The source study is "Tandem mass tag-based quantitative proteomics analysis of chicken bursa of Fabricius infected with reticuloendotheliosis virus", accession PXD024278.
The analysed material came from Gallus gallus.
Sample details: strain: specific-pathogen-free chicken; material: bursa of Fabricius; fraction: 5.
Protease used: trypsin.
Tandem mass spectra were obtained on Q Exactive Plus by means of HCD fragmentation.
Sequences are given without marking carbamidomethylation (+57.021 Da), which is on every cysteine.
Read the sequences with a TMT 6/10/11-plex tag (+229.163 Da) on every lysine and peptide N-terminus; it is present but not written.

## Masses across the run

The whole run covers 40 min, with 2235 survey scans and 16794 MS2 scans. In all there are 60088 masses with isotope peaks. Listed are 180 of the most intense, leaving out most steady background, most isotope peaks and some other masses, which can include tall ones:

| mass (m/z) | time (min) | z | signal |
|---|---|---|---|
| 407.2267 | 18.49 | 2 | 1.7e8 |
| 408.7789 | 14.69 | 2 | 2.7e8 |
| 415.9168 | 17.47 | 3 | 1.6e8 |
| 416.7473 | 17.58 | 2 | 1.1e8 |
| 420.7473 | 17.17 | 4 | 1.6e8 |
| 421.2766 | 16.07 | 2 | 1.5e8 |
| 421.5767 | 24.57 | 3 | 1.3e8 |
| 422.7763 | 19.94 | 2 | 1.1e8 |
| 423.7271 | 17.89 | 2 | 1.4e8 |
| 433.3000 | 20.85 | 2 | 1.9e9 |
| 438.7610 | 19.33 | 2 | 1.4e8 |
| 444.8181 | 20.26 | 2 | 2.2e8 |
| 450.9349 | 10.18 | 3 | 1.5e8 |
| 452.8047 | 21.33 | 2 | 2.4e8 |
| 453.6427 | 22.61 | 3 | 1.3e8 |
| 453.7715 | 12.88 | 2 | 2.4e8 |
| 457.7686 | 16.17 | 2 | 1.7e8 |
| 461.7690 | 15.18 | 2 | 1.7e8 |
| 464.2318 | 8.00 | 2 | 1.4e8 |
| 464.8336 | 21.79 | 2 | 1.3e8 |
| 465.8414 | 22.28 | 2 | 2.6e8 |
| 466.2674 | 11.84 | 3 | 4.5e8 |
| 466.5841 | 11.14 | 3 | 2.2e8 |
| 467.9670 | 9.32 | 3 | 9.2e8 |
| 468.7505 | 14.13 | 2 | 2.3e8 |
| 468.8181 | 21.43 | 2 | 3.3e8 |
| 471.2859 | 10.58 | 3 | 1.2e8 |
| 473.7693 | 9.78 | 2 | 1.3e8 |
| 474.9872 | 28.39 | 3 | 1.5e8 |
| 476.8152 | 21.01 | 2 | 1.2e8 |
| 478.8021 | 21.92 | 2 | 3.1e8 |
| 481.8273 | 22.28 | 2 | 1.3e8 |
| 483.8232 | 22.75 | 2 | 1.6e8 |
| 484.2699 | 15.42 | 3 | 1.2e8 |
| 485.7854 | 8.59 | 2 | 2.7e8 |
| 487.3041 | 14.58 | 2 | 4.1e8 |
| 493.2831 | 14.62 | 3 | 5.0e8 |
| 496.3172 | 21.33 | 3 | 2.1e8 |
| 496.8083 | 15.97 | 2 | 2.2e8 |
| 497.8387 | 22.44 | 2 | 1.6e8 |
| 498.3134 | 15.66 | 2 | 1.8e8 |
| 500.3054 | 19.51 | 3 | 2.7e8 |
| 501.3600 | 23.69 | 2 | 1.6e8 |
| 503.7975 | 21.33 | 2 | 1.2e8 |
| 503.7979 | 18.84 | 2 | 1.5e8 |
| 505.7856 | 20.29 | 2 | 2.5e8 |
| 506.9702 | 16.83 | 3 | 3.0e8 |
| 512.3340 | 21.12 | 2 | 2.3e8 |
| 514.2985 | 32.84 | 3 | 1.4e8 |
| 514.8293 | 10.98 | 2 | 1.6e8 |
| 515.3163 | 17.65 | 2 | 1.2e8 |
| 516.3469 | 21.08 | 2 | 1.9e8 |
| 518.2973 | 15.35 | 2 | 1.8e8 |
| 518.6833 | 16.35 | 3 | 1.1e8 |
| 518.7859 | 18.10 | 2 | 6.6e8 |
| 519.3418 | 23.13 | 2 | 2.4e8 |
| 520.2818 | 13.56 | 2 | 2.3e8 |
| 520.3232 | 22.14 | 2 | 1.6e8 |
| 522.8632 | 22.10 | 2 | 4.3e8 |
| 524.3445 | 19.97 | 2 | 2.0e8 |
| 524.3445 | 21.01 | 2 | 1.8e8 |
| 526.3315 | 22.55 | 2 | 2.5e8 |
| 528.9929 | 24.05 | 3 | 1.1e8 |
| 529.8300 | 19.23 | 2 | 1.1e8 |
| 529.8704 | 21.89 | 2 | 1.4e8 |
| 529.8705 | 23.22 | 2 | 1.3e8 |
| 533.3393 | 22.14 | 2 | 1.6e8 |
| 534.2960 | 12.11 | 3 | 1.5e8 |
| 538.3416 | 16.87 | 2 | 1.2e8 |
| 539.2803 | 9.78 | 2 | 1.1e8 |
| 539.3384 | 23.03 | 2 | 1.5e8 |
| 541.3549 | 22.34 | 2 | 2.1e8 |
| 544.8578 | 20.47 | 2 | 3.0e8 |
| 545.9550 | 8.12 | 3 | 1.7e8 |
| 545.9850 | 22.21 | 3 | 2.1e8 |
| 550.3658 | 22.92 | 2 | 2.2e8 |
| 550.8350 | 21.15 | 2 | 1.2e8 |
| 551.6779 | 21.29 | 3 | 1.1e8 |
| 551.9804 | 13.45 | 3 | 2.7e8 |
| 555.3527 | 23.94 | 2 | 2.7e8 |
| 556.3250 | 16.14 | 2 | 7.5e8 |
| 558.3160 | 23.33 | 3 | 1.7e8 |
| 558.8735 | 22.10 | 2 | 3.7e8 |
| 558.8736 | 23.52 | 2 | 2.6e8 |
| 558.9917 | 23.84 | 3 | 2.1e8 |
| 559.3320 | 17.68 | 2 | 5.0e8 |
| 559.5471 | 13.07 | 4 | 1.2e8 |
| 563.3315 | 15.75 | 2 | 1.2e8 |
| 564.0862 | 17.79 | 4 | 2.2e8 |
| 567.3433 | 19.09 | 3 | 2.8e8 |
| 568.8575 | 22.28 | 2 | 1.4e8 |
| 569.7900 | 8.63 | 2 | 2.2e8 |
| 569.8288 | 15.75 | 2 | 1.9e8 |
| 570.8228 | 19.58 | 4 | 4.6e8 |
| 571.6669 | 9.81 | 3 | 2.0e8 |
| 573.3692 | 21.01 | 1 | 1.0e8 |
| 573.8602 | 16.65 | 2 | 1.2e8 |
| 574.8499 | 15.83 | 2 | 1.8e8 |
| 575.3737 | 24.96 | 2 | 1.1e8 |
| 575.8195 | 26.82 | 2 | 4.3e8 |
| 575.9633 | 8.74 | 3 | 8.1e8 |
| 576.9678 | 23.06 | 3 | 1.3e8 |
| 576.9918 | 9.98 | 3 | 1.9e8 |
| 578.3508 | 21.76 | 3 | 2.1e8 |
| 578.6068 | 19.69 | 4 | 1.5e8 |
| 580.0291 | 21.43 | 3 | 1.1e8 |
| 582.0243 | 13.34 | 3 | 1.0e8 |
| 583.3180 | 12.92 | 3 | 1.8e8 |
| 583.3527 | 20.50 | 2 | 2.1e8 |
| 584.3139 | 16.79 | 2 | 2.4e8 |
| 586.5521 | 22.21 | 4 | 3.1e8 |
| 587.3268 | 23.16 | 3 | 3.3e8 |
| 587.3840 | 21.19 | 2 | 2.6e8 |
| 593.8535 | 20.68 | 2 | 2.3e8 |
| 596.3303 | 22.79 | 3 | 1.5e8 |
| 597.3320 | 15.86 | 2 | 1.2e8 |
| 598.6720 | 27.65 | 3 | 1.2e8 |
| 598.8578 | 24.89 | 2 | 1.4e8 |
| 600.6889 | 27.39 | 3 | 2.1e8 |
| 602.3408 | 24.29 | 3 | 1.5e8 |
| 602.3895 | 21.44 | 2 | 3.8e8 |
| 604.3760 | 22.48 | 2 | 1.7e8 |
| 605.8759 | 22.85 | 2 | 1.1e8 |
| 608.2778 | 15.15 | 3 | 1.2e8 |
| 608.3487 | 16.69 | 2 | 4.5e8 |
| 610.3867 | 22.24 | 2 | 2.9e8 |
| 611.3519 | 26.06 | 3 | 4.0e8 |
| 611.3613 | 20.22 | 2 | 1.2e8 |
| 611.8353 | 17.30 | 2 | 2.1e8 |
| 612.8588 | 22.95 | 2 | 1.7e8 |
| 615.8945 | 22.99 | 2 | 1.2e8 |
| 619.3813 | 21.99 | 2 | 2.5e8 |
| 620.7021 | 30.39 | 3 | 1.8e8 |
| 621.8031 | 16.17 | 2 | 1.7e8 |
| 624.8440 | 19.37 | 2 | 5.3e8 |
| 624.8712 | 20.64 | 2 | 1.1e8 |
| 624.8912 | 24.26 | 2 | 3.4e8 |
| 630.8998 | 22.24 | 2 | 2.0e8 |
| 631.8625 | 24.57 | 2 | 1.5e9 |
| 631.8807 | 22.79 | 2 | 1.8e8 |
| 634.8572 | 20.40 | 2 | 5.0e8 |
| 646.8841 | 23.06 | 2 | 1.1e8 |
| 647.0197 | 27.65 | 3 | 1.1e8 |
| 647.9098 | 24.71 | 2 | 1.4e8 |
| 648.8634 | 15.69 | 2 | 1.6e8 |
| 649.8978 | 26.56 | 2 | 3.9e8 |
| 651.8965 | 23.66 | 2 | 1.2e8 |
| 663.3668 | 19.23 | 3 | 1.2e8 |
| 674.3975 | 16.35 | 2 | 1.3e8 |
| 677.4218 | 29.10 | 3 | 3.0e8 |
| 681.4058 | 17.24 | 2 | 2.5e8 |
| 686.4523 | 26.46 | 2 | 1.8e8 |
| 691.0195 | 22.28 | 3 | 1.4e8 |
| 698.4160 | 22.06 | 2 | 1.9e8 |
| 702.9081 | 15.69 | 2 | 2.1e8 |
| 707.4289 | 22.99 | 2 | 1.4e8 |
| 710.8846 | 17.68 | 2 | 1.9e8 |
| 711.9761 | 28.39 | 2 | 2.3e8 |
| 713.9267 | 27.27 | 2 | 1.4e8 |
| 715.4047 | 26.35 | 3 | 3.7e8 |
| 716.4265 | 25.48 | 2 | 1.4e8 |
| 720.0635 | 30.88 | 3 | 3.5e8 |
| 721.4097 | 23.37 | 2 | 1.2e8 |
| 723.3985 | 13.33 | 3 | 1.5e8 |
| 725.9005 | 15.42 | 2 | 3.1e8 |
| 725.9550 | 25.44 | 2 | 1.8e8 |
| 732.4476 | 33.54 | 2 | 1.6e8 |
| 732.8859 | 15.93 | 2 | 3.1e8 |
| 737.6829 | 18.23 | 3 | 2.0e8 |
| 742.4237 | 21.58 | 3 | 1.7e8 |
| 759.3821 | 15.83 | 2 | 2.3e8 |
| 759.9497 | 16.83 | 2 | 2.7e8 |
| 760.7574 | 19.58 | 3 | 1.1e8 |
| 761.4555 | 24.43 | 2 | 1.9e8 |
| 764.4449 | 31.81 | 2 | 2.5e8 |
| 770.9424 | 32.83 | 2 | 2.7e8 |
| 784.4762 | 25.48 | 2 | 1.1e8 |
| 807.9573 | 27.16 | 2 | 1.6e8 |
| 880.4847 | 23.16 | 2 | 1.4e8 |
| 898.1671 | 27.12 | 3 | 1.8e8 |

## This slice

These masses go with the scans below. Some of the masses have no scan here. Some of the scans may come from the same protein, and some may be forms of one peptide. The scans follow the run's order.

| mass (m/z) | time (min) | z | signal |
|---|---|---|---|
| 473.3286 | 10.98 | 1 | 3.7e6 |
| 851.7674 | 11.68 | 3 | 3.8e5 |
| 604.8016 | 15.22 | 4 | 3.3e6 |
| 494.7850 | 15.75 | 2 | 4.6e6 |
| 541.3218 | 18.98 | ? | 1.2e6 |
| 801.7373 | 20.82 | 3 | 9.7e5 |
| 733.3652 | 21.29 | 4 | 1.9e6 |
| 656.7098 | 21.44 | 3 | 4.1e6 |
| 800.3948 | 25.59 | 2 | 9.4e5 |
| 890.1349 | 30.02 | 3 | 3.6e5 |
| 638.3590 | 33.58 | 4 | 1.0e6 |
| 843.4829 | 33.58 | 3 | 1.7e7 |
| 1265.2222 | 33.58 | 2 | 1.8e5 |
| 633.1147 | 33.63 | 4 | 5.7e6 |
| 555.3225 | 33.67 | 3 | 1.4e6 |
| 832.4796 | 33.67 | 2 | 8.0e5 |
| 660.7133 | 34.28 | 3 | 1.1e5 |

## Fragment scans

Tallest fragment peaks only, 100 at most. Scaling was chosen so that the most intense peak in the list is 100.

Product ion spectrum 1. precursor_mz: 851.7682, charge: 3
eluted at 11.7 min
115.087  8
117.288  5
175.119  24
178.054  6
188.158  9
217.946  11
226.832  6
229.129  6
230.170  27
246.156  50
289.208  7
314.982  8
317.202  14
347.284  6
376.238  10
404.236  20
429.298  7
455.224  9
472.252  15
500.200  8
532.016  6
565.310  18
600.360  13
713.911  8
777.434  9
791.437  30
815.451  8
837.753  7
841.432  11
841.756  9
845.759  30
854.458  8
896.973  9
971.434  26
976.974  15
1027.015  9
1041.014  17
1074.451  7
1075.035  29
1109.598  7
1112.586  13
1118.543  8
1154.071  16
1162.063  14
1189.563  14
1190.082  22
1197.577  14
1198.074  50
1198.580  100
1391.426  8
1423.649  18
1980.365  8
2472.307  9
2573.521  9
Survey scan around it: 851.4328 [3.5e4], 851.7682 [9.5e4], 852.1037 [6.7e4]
Proposed sequence: SSPVSQSARPQVQPNCQPEAR via the M+1 peak
Probability: 99%
Other contenders: n/a
Peak assignments: 1198.580 [y10]; 246.156 [y2]; 845.759 [prec-NH3³⁺]; 791.437 [b13²⁺]; 1075.035 [y19²⁺]; 230.170 [cleaved tag]; 971.434 [y8]; 175.119 [y1]; 404.236 [b2]; 1423.649 [y12]; 565.310 [b9²⁺]; 1041.014 [b17²⁺]; 1154.071 [b19²⁺]; 472.252 [y4]; 976.974 [y17²⁺]; 317.202 [b1]; 600.360 [b4]; 1112.586 [b9-NH3]; 376.238 [a2]; 896.973 [b15²⁺]; 455.224 [y4-NH3]; 815.451 [b6]; 1118.543 [y20²⁺]; 289.208 [a1]; 229.129 [y2-NH3]

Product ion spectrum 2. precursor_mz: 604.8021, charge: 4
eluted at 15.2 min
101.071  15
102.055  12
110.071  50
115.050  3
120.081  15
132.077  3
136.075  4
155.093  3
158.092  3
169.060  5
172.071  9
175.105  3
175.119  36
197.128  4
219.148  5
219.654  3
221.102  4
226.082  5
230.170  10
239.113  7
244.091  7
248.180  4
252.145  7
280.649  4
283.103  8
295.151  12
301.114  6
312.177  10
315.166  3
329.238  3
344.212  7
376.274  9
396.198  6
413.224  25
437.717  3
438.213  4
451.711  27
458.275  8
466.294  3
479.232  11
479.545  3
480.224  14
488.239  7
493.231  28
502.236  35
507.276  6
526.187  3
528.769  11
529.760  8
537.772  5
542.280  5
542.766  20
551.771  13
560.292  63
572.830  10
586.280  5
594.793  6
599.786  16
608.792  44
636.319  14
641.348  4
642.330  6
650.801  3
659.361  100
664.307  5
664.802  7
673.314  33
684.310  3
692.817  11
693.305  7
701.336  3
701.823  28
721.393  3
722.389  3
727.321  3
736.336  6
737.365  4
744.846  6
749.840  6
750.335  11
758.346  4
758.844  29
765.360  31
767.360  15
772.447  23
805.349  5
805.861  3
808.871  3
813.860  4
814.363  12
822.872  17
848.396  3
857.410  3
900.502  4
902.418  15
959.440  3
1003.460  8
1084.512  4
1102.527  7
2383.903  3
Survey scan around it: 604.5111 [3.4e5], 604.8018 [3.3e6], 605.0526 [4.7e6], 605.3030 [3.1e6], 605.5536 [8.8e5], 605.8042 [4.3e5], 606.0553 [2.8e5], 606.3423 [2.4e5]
Proposed sequence: NYEEHTVNEGNQIVFTHR
Probability: 99%
Other contenders: n/a
Peak assignments: 659.361 [y5]; 560.292 [y4]; 110.071 [imm. H]; 608.792 [b8²⁺]; 175.119 [y1]; 502.236 [b6²⁺]; 673.314 [b9²⁺]; 765.360 [b4]; 758.844 [b11²⁺]; 493.231 [b6-H2O²⁺]; 701.823 [b10²⁺]; 451.711 [b5²⁺]; 413.224 [y3]; 772.447 [y6]; 542.766 [b7-H2O²⁺]; 822.872 [b12²⁺]; 599.786 [b8-H2O²⁺]; 902.418 [b5]; 120.081 [imm. F]; 101.071 [imm. Q]; 636.319 [b3]; 551.771 [b7²⁺]; 814.363 [b12-NH3²⁺]; 102.055 [imm. E]; 295.151 [y2-NH3]; 692.817 [b10-H2O²⁺]; 750.335 [b11-NH3²⁺]; 312.177 [y2]; 230.170 [cleaved tag]; 172.071 [internal GN]; 1003.460 [b6]; 283.103 [internal NEG-H2O]; 239.113 [internal HT]; 1102.527 [b7]; 664.802 [b9-NH3²⁺]; 693.305 [b10-NH3²⁺]; 344.212 [b1]; 244.091 [internal NE]; 507.276 [b2]; 301.114 [internal NEG]; 396.198 [y3-NH3]; 749.840 [b11-H2O²⁺]; 642.330 [y5-NH3]; 664.307 [b9-H2O²⁺]; 226.082 [internal NE-H2O]; 542.280 [y4-H2O]; 737.365 [a4]; 136.075 [imm. Y]; 280.649 [y4²⁺]; 900.502 [y7]; 221.102 [internal HT-H2O]; 641.348 [y5-H2O]; 158.092 [y1-NH3]; 315.166 [internal TVN]

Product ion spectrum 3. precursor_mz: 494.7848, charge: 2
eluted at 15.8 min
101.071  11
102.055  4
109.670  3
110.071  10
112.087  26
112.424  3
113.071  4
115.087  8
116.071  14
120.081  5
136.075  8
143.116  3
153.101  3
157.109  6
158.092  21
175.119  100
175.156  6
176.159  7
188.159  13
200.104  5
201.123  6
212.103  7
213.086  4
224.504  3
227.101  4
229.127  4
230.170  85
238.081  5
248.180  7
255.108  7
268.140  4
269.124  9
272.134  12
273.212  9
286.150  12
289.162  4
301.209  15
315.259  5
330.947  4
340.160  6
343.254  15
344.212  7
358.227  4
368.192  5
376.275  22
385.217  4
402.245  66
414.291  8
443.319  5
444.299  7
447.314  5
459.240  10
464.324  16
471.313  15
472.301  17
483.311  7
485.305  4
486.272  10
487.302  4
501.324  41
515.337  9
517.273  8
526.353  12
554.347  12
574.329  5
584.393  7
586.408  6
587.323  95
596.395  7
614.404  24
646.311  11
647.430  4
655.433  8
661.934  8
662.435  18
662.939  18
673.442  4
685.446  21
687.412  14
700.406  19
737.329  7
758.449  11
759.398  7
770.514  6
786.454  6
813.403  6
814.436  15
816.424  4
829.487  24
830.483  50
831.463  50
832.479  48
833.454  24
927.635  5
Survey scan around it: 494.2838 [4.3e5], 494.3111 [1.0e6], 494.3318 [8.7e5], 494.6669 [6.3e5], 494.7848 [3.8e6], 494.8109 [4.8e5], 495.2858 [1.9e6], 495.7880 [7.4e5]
Proposed sequence: no peptide assigned

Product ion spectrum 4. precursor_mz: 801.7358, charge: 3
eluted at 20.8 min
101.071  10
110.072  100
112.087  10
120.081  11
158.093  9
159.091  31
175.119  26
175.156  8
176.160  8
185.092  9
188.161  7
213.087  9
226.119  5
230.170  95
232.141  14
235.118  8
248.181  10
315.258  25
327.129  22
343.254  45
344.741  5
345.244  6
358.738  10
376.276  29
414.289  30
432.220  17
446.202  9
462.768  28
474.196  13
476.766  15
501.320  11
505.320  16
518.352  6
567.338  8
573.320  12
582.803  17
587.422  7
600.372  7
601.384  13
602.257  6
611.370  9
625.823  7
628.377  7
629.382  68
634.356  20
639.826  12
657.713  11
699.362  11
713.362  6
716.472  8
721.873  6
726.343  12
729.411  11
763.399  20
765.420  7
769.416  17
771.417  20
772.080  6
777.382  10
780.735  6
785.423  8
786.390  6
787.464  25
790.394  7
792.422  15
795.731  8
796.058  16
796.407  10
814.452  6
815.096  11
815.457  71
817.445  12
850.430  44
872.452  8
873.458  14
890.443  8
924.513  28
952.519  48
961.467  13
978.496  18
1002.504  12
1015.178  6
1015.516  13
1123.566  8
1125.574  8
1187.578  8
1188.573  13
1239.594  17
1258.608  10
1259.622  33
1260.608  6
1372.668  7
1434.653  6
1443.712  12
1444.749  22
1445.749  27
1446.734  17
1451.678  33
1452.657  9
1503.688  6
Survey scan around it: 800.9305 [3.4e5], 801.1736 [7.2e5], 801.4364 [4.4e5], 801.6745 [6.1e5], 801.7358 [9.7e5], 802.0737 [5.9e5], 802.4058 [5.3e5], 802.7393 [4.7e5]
Proposed sequence: LASQWHPDNFQSEEEK
Probability: 99%
Other contenders: n/a
Peak assignments: 110.072 [imm. H]; 230.170 [cleaved tag]; 815.457 [b5]; 629.382 [b4]; 952.519 [b6]; 343.254 [b1]; 850.430 [y5]; 1451.678 [y10]; 159.091 [imm. W]; 414.289 [b2]; 376.276 [y1]; 787.464 [a5]; 315.258 [a1]; 327.129 [internal PDN]; 634.356 [y3]; 763.399 [y4]; 978.496 [y6]; 582.803 [b8²⁺]; 1239.594 [y8]; 505.320 [y2]; 796.058 [prec-NH3³⁺]; 476.766 [b6²⁺]; 474.196 [internal PDNF]; 961.467 [y6-NH3]; 601.384 [a4]; 639.826 [b9²⁺]; 726.343 [y10²⁺]; 501.320 [b3]; 120.081 [imm. F]; 101.071 [imm. Q]; 777.382 [b11²⁺]; 611.370 [b4-H2O]; 185.092 [internal PD-CO]; 213.087 [internal PD]; 795.731 [prec-H2O³⁺]; 235.118 [internal HP]; 1125.574 [y7]; 713.362 [b10²⁺]; 1260.608 [b9-H2O]; 602.257 [internal PDNFQ]; 1434.653 [y10-NH3]

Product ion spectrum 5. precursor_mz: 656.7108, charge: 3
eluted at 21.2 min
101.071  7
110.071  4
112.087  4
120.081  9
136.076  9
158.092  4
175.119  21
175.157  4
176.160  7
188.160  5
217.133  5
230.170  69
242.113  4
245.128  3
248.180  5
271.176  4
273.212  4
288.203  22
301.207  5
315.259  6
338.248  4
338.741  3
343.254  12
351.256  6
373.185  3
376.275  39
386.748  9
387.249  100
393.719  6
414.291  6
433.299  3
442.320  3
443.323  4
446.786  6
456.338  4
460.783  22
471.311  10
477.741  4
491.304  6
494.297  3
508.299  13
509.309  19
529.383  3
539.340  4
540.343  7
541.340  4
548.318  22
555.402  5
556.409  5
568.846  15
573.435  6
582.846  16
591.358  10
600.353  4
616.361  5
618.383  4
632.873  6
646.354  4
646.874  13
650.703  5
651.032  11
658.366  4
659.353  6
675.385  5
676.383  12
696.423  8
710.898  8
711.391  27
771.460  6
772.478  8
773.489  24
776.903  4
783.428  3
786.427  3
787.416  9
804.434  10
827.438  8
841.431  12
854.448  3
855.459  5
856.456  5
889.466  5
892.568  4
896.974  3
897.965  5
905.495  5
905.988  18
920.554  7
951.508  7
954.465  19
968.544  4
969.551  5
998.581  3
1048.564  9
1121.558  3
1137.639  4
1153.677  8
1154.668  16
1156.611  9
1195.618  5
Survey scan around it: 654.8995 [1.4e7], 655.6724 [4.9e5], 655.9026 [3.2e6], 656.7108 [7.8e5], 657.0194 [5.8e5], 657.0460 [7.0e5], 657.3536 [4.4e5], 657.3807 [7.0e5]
Proposed sequence: KADFPFQQGDK
Probability: 99%
Other contenders: n/a
Peak assignments: 387.249 [b3²⁺]; 230.170 [cleaved tag]; 376.275 [y1]; 773.489 [b3]; 548.318 [y3]; 460.783 [b4²⁺]; 509.309 [b5²⁺]; 582.846 [b6²⁺]; 646.874 [b7²⁺]; 676.383 [y4]; 651.032 [prec-NH3³⁺]; 804.434 [y5]; 120.081 [imm. F]; 787.416 [y5-NH3]; 1048.564 [y7]; 710.898 [b8²⁺]; 101.071 [imm. Q]; 920.554 [b4]; 951.508 [y6]; 393.719 [y5-H2O²⁺]; 659.353 [y4-NH3]; 491.304 [y2]; 650.703 [prec-H2O³⁺]; 1195.618 [y8]; 892.568 [a4]; 658.366 [y4-H2O]; 786.427 [y5-H2O]; 373.185 [internal PFQ]

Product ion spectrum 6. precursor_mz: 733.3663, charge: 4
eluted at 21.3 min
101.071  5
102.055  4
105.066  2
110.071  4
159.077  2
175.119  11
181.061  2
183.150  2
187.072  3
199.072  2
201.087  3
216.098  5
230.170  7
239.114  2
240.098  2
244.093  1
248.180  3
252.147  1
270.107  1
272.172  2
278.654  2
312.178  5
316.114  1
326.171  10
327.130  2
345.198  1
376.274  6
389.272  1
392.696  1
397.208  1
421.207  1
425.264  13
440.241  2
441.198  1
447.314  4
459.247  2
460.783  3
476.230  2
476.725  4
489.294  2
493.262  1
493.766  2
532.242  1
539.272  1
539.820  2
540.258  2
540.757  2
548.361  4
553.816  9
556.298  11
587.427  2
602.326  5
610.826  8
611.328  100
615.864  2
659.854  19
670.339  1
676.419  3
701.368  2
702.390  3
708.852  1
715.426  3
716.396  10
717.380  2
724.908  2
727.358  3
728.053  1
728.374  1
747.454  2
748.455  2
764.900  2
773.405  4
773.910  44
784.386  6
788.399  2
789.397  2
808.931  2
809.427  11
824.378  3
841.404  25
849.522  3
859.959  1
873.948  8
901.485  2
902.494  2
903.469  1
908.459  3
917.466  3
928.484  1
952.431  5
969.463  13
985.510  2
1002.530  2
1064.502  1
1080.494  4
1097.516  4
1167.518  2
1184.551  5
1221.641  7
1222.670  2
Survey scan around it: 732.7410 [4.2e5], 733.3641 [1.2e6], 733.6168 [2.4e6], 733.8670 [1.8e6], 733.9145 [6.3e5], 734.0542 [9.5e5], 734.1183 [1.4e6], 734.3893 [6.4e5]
Proposed sequence: KFDAGEDPLDAESQQGGGNPFHR
Probability: 99%
Other contenders: n/a
Peak assignments: 611.328 [b7²⁺]; 773.910 [b10²⁺]; 841.404 [y8]; 659.854 [b8²⁺]; 969.463 [y9]; 425.264 [b3²⁺]; 809.427 [b11²⁺]; 175.119 [y1]; 556.298 [y4]; 326.171 [internal DPL]; 716.396 [b9²⁺]; 553.816 [b6²⁺]; 873.948 [b12²⁺]; 230.170 [cleaved tag]; 1221.641 [b7]; 784.386 [y7]; 1184.551 [y11]; 101.071 [imm. Q]; 952.431 [y9-NH3]; 602.326 [b7-H2O²⁺]; 216.098 [internal SQ]; 312.178 [y2]; 476.725 [y9-NH3²⁺]; 102.055 [imm. E]; 110.071 [imm. H]; 1097.516 [y10]; 1080.494 [y10-NH3]; 727.358 [y6]; 908.459 [b13-H2O²⁺]; 187.072 [internal DA]; 201.087 [internal AE]; 849.522 [b3]; 824.378 [y8-NH3]; 917.466 [b13²⁺]; 460.783 [b4²⁺]; 489.294 [b5²⁺]; 540.757 [y10-NH3²⁺]; 459.247 [y3]; 159.077 [internal DA-CO]; 1167.518 [y11-NH3]; 764.900 [b10-H2O²⁺]; 278.654 [y4²⁺]; 587.427 [b1]; 392.696 [y7²⁺]; 316.114 [internal DAE]; 441.198 [internal DPLD]; 670.339 [y5]; 244.093 [internal DAG]; 539.272 [y4-NH3]; 397.208 [internal PLDA]; 421.207 [y8²⁺]

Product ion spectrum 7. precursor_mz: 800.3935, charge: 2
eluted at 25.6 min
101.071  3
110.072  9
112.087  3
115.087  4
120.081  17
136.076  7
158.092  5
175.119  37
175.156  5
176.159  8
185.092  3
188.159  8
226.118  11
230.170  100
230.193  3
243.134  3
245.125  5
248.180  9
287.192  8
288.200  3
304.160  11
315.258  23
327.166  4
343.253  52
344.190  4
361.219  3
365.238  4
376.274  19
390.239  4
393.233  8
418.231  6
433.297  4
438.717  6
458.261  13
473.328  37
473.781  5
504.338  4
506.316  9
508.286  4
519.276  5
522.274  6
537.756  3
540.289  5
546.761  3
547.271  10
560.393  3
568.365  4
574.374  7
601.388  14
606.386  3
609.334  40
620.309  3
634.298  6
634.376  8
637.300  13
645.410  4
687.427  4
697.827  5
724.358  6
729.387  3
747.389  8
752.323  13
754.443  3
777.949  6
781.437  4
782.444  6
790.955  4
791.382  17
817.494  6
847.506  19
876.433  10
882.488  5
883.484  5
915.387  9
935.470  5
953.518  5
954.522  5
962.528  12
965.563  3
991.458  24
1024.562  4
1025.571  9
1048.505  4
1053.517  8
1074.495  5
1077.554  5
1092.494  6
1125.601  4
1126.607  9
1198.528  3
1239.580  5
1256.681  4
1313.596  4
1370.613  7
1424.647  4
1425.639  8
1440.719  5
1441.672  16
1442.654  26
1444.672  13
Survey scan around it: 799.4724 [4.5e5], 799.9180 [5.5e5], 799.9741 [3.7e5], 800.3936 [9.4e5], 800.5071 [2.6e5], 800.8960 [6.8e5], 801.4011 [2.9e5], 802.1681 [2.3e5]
Proposed sequence: GMESLEDTFVSR
Probability: 90%
Other contenders: n/a
Peak assignments: 230.170 [cleaved tag]; 609.334 [y5]; 175.119 [y1]; 991.458 [b7]; 120.081 [imm. F]; 791.382 [prec-H2O²⁺]; 876.433 [b6]; 547.271 [b3]; 1053.517 [y9]; 287.192 [b1]; 747.389 [b5]; 1092.494 [b8]; 724.358 [y6]; 418.231 [b2]; 634.298 [b4]; 519.276 [a3]; 1074.495 [b8-H2O]; 1239.580 [b9]; 245.125 [y2-NH3]; 158.092 [y1-NH3]; 1313.596 [y11]; 508.286 [y4]; 344.190 [y3-NH3]; 390.239 [a2]; 112.087 [imm. R-NH3]; 729.387 [b5-H2O]; 361.219 [y3]

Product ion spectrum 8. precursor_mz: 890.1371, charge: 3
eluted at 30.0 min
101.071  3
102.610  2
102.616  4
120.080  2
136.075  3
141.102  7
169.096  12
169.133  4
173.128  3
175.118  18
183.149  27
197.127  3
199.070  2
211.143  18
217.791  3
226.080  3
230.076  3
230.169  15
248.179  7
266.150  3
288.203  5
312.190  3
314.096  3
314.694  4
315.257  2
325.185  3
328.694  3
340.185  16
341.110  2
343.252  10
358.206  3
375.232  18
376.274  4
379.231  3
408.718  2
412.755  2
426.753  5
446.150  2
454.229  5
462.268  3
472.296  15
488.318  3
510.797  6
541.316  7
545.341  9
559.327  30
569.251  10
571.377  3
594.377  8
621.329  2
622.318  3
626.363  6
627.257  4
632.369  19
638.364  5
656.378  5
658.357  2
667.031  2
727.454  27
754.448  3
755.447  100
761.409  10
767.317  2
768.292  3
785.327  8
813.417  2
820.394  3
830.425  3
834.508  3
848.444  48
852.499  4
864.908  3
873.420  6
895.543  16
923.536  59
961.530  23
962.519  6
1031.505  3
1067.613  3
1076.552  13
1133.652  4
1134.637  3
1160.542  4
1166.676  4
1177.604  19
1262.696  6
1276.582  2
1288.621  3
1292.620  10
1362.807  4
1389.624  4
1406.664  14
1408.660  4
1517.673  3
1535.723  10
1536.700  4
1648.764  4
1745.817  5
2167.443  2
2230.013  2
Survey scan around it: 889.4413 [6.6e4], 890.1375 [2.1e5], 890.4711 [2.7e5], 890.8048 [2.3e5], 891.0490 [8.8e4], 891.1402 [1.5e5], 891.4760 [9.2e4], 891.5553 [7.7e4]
Proposed sequence: LESPVPAPLENDTDISESGISIR
Probability: 99%
Other contenders: n/a
Peak assignments: 755.447 [b5]; 923.536 [b7]; 848.444 [y8]; 559.327 [b3]; 727.454 [a5]; 183.149 [internal PL-CO]; 961.530 [y9]; 632.369 [y6]; 1177.604 [y11]; 211.143 [internal PL]; 175.118 [y1]; 375.232 [y3]; 340.185 [internal PLE]; 895.543 [a7]; 230.169 [cleaved tag]; 472.296 [b2]; 1406.664 [y13]; 1076.552 [y10]; 169.096 [internal PA]; 761.409 [y7]; 1292.620 [y12]; 569.251 [internal PLEND]; 1535.723 [y14]; 343.252 [b1]; 545.341 [y5]; 541.316 [b3-H2O]; 141.102 [internal PA-CO]; 873.420 [y16²⁺]; 1262.696 [b10]; 656.378 [b4]; 638.364 [b4-H2O]; 454.229 [internal PLEN]; 288.203 [y2]; 852.499 [b6]; 169.133 [internal PV-CO]; 1389.624 [y13-NH3]; 488.318 [y4]; 462.268 [internal PVPAP]; 379.231 [internal PAPL]; 864.908 [y16-NH3²⁺]; 266.150 [internal PAP]; 197.127 [internal PV]; 622.318 [internal PAPLEN]; 830.425 [y8-H2O]; 230.076 [internal ND]; 358.206 [y3-NH3]; 315.257 [a1]; 446.150 [internal NDTD]

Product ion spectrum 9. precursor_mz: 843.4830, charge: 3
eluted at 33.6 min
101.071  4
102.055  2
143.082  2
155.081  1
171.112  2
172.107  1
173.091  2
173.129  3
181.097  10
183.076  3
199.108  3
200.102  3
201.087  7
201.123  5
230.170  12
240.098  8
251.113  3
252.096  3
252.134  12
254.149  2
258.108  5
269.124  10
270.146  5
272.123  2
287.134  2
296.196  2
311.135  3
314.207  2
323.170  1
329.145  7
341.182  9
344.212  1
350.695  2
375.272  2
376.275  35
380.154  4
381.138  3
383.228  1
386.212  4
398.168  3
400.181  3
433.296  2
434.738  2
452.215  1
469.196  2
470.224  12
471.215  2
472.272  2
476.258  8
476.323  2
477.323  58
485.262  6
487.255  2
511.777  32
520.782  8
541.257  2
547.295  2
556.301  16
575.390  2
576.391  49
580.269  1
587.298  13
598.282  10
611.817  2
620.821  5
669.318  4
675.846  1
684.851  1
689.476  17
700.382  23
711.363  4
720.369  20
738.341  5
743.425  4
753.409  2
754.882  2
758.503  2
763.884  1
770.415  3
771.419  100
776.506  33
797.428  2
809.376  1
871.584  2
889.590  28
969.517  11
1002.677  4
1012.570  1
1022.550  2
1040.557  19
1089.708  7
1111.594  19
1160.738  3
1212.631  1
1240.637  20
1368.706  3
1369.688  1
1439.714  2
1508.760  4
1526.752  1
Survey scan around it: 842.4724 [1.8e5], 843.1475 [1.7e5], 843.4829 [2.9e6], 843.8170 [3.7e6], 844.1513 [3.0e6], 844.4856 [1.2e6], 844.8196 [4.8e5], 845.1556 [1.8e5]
Proposed sequence: NQDLAPTAAEQASILSLVTK
Probability: 99%
Other contenders: n/a
Peak assignments: 771.419 [b5]; 477.323 [y2]; 576.391 [y3]; 376.275 [y1]; 776.506 [y5]; 889.590 [y6]; 700.382 [b4]; 1240.637 [b10]; 1111.594 [b9]; 1040.557 [b8]; 689.476 [y4]; 587.298 [b3]; 470.224 [internal PTAAE]; 230.170 [cleaved tag]; 252.134 [internal APT-H2O]; 969.517 [b7]; 598.282 [internal PTAAEQ]; 181.097 [internal PT-H2O]; 269.124 [internal QAS-H2O]; 341.182 [internal APTA]; 240.098 [internal EQ-H2O]; 201.087 [internal AE]; 329.145 [internal AEQ]; 1089.708 [y8]; 258.108 [internal EQ]; 201.123 [internal SI]; 270.146 [internal APT]; 1002.677 [y7]; 743.425 [a5]; 101.071 [imm. Q]; 1508.760 [b13-H2O]; 200.102 [internal QA]; 400.181 [internal AAEQ]; 1160.738 [y9]; 199.108 [internal PT]; 1368.706 [b11]; 311.135 [internal AEQ-H2O]; 183.076 [internal AE-H2O]; 173.129 [internal SI-CO]; 1022.550 [b8-H2O]; 472.272 [b2]; 296.196 [internal SIL-H2O]; 758.503 [y5-H2O]; 314.207 [internal SIL]; 272.123 [internal AAE]; 871.584 [y6-H2O]; 753.409 [b5-H2O]; 143.082 [internal AA]; 102.055 [imm. E]; 171.112 [internal PT-CO]; 173.091 [internal TA]; 287.134 [internal QAS]; 155.081 [internal TA-H2O]; 172.107 [internal QA-CO]; 383.228 [internal LAPT]; 344.212 [b1]; 1526.752 [b13]

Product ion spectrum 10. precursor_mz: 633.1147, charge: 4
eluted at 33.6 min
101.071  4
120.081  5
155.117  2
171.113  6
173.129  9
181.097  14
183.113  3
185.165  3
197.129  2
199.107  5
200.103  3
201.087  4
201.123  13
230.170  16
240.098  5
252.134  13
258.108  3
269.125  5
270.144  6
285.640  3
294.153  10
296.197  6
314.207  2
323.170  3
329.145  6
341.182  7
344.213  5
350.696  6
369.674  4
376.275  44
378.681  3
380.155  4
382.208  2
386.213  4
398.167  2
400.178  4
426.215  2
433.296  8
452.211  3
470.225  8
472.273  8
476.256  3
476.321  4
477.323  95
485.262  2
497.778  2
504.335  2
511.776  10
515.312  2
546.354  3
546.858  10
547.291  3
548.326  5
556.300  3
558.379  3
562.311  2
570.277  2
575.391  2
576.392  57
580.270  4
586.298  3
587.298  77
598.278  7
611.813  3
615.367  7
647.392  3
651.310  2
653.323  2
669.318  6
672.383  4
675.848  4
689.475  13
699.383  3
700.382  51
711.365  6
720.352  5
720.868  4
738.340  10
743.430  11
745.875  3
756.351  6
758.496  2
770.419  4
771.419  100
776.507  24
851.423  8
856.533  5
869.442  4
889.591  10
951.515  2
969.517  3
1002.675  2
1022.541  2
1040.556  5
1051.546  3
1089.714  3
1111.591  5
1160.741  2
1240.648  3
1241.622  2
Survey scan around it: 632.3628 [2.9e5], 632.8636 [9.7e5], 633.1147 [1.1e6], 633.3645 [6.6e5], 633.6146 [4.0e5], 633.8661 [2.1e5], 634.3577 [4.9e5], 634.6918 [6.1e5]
Proposed sequence: NQDLAPTAAEQASILSLVTK via the M+1 peak
Probability: 99%
Other contenders: n/a
Peak assignments: 771.419 [b5]; 477.323 [y2]; 587.298 [b3]; 576.392 [y3]; 700.382 [b4]; 376.275 [y1]; 776.507 [y5]; 230.170 [cleaved tag]; 181.097 [internal PT-H2O]; 252.134 [internal APT-H2O]; 689.475 [y4]; 201.123 [internal SI]; 889.591 [y6]; 173.129 [internal SI-CO]; 470.225 [internal PTAAE]; 472.273 [b2]; 341.182 [internal APTA]; 598.278 [internal PTAAEQ]; 296.197 [internal SIL-H2O]; 270.144 [internal APT]; 171.113 [internal PT-CO]; 329.145 [internal AEQ]; 1040.556 [b8]; 1111.591 [b9]; 240.098 [internal EQ-H2O]; 199.107 [internal PT]; 344.213 [b1]; 201.087 [internal AE]; 101.071 [imm. Q]; 672.383 [a4]; 969.517 [b7]; 258.108 [internal EQ]; 1089.714 [y8]; 200.103 [internal QA]; 558.379 [y3-H2O]; 183.113 [internal SI-H2O]; 1002.675 [y7]; 758.496 [y5-H2O]; 951.515 [b7-H2O]; 1160.741 [y9]; 314.207 [internal SIL]; 1022.541 [b8-H2O]; 570.277 [b3-NH3]

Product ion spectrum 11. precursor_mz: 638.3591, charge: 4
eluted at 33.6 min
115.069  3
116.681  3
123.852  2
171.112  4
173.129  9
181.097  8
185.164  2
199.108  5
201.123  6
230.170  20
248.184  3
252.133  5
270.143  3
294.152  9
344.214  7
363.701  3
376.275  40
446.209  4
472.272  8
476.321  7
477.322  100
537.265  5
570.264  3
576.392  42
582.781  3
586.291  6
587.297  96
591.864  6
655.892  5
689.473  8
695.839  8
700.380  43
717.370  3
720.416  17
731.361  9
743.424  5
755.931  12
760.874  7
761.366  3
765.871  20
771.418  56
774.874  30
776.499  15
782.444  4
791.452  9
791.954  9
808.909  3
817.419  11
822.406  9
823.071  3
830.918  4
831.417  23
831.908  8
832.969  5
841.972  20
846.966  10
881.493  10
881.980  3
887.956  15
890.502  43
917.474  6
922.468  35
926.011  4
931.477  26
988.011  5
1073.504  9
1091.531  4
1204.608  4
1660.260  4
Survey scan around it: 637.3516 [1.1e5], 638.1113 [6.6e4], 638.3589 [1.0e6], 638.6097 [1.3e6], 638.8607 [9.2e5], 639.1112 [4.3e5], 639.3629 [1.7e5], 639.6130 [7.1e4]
Proposed sequence: no peptide assigned

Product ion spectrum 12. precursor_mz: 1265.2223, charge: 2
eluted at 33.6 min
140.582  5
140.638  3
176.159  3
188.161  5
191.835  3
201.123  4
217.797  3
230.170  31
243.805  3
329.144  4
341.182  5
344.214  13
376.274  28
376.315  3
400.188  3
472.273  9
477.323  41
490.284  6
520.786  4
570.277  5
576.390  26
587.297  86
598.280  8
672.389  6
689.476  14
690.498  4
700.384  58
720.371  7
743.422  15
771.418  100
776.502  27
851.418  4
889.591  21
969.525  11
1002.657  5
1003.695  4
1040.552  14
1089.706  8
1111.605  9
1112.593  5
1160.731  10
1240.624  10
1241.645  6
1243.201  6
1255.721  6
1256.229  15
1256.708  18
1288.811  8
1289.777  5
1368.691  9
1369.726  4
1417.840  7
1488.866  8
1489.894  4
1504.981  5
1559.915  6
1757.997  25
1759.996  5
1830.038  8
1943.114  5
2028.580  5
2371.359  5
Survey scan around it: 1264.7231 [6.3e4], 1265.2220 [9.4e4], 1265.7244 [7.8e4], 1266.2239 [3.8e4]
Proposed sequence: NQDLAPTAAEQASILSLVTK via the M+1 peak
Probability: 99%
Other contenders: n/a
Peak assignments: 771.418 [b5]; 587.297 [b3]; 700.384 [b4]; 477.323 [y2]; 230.170 [cleaved tag]; 376.274 [y1]; 776.502 [y5]; 576.390 [y3]; 1757.997 [y15]; 889.591 [y6]; 743.422 [a5]; 1256.229 [prec-NH3²⁺]; 1040.552 [b8]; 689.476 [y4]; 344.214 [b1]; 969.525 [b7]; 1240.624 [b10]; 1160.731 [y9]; 472.273 [b2]; 1368.691 [b11]; 1111.605 [b9]; 1089.706 [y8]; 1488.866 [y12]; 1288.811 [y10]; 598.280 [internal PTAAEQ]; 1417.840 [y11]; 672.389 [a4]; 1255.721 [prec-H2O²⁺]; 1559.915 [y13]; 570.277 [b3-NH3]; 341.182 [internal APTA]; 1002.657 [y7]; 329.144 [internal AEQ]; 201.123 [internal SI]

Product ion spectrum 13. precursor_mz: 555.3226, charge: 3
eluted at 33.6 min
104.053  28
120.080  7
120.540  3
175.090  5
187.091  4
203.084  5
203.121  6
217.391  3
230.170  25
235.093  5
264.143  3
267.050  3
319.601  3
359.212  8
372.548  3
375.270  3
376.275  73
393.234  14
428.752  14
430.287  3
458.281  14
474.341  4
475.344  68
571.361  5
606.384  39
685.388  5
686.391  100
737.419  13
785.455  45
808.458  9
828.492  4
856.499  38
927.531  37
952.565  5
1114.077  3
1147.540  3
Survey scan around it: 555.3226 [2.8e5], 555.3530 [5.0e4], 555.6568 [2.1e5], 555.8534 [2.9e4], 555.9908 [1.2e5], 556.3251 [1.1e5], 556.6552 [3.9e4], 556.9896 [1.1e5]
Proposed sequence: EVLDVAAMMVK
Probability: 99%
Other contenders: n/a
Peak assignments: 686.391 [b4]; 376.275 [y1]; 475.344 [y2]; 785.455 [b5]; 606.384 [y3]; 856.499 [b6]; 927.531 [b7]; 104.053 [imm. M]; 230.170 [cleaved tag]; 458.281 [b2]; 737.419 [y4]; 808.458 [y5]; 359.212 [b1]; 175.090 [internal AM-CO]; 571.361 [b3]; 203.084 [internal AM]; 430.287 [a2]

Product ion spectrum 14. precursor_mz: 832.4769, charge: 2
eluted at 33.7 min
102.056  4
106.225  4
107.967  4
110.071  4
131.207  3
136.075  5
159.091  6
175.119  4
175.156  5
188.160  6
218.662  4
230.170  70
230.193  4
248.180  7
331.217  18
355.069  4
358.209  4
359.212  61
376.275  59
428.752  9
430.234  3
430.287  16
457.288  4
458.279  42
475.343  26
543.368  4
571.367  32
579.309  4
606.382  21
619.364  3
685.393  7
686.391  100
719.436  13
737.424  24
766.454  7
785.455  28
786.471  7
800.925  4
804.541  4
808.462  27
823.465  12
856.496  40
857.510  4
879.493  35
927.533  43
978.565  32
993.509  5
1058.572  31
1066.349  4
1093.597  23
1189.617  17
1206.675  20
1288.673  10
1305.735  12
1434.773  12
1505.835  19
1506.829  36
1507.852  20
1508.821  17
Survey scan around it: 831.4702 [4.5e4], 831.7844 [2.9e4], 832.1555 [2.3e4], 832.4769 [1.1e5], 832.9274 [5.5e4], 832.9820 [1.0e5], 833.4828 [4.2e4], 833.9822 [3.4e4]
Same neutral mass as scan 13, in a different charge state and at about the same time. Shared peaks include that scan's b5, b6, b7, y1, y2, y3, y4 and y5.
Proposed sequence: EVLDVAAMMVK
Probability: 99%
Other contenders: n/a
Peak assignments: 686.391 [b4]; 230.170 [cleaved tag]; 359.212 [b1]; 376.275 [y1]; 927.533 [b7]; 458.279 [b2]; 856.496 [b6]; 879.493 [y6]; 571.367 [b3]; 978.565 [y7]; 1058.572 [b8]; 785.455 [b5]; 808.462 [y5]; 475.343 [y2]; 737.424 [y4]; 1093.597 [y8]; 606.382 [y3]; 1206.675 [y9]; 331.217 [a1]; 1189.617 [b9]; 430.287 [a2]; 823.465 [prec-H2O²⁺]; 1305.735 [y10]; 1288.673 [b10]; 102.056 [imm. E]; 543.368 [a3]

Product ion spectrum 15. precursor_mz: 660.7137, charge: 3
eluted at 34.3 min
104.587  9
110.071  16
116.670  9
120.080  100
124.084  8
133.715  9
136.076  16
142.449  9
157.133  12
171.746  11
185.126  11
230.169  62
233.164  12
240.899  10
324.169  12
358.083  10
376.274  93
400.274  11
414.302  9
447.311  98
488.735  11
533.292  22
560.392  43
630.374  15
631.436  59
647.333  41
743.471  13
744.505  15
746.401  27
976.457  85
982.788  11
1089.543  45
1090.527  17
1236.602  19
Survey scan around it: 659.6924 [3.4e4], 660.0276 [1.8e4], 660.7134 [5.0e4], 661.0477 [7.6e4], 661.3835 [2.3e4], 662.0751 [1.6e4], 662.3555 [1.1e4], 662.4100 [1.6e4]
Proposed sequence: TAMNVN[+0.9840]DLFLAIAK
Probability: 95%
Other contenders: n/a
Peak assignments: 120.080 [imm. F]; 447.311 [y2]; 376.274 [y1]; 976.457 [b7]; 230.169 [cleaved tag]; 631.436 [y4]; 1089.543 [b8]; 560.392 [y3]; 647.333 [b4]; 746.401 [b5]; 533.292 [b3]; 1236.602 [b9]; 744.505 [y5]; 157.133 [internal LA-CO]; 185.126 [internal LA]

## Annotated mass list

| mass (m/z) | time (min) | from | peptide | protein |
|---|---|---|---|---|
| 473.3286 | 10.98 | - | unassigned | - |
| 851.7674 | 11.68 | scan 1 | SSPVSQSARPQVQPNCQPEAR via the M+1 peak | CEP170 |
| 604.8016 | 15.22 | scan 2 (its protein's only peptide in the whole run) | NYEEHTVNEGNQIVFTHR | TNC (rests on one peptide) |
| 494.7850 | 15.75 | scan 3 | unassigned | - |
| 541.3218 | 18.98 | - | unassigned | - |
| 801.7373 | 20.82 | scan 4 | LASQWHPDNFQSEEEK | DNAJC3 |
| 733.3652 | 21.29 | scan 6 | KFDAGEDPLDAESQQGGGNPFHR | DNAJC3 |
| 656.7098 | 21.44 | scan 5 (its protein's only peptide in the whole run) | KADFPFQQGDK | 16 kDa beta-galactoside-binding lectin (P23668) (rests on one peptide) |
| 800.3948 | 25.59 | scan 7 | GMESLEDTFVSR | DHX57 |
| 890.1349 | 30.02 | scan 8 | LESPVPAPLENDTDISESGISIR | CEP170 |
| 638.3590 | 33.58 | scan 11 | unassigned | - |
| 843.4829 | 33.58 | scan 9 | NQDLAPTAAEQASILSLVTK | ILF2 |
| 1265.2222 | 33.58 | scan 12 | NQDLAPTAAEQASILSLVTK via the M+1 peak | ILF2 |
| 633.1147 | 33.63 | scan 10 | NQDLAPTAAEQASILSLVTK via the M+1 peak | ILF2 |
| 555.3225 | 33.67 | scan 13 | EVLDVAAMMVK | METAP1 |
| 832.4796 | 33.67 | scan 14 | EVLDVAAMMVK | METAP1 |
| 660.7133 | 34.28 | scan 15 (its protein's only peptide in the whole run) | TAMNVN[+0.9840]DLFLAIAK | RAB5B (rests on one peptide) |

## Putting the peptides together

- Scans 1 and 8: 2 peptides of Centrosomal protein 170 (CEP170, A0A8V0Y6Y2). These scans cover residues 458-480 and 1372-1392 of its 1434 residues.
- Scans 4 and 6: 2 peptides of DnaJ homolog subfamily C member 3 (DNAJC3, Q5ZI13). These scans cover residues 416-431 and 456-478 of its 503 residues.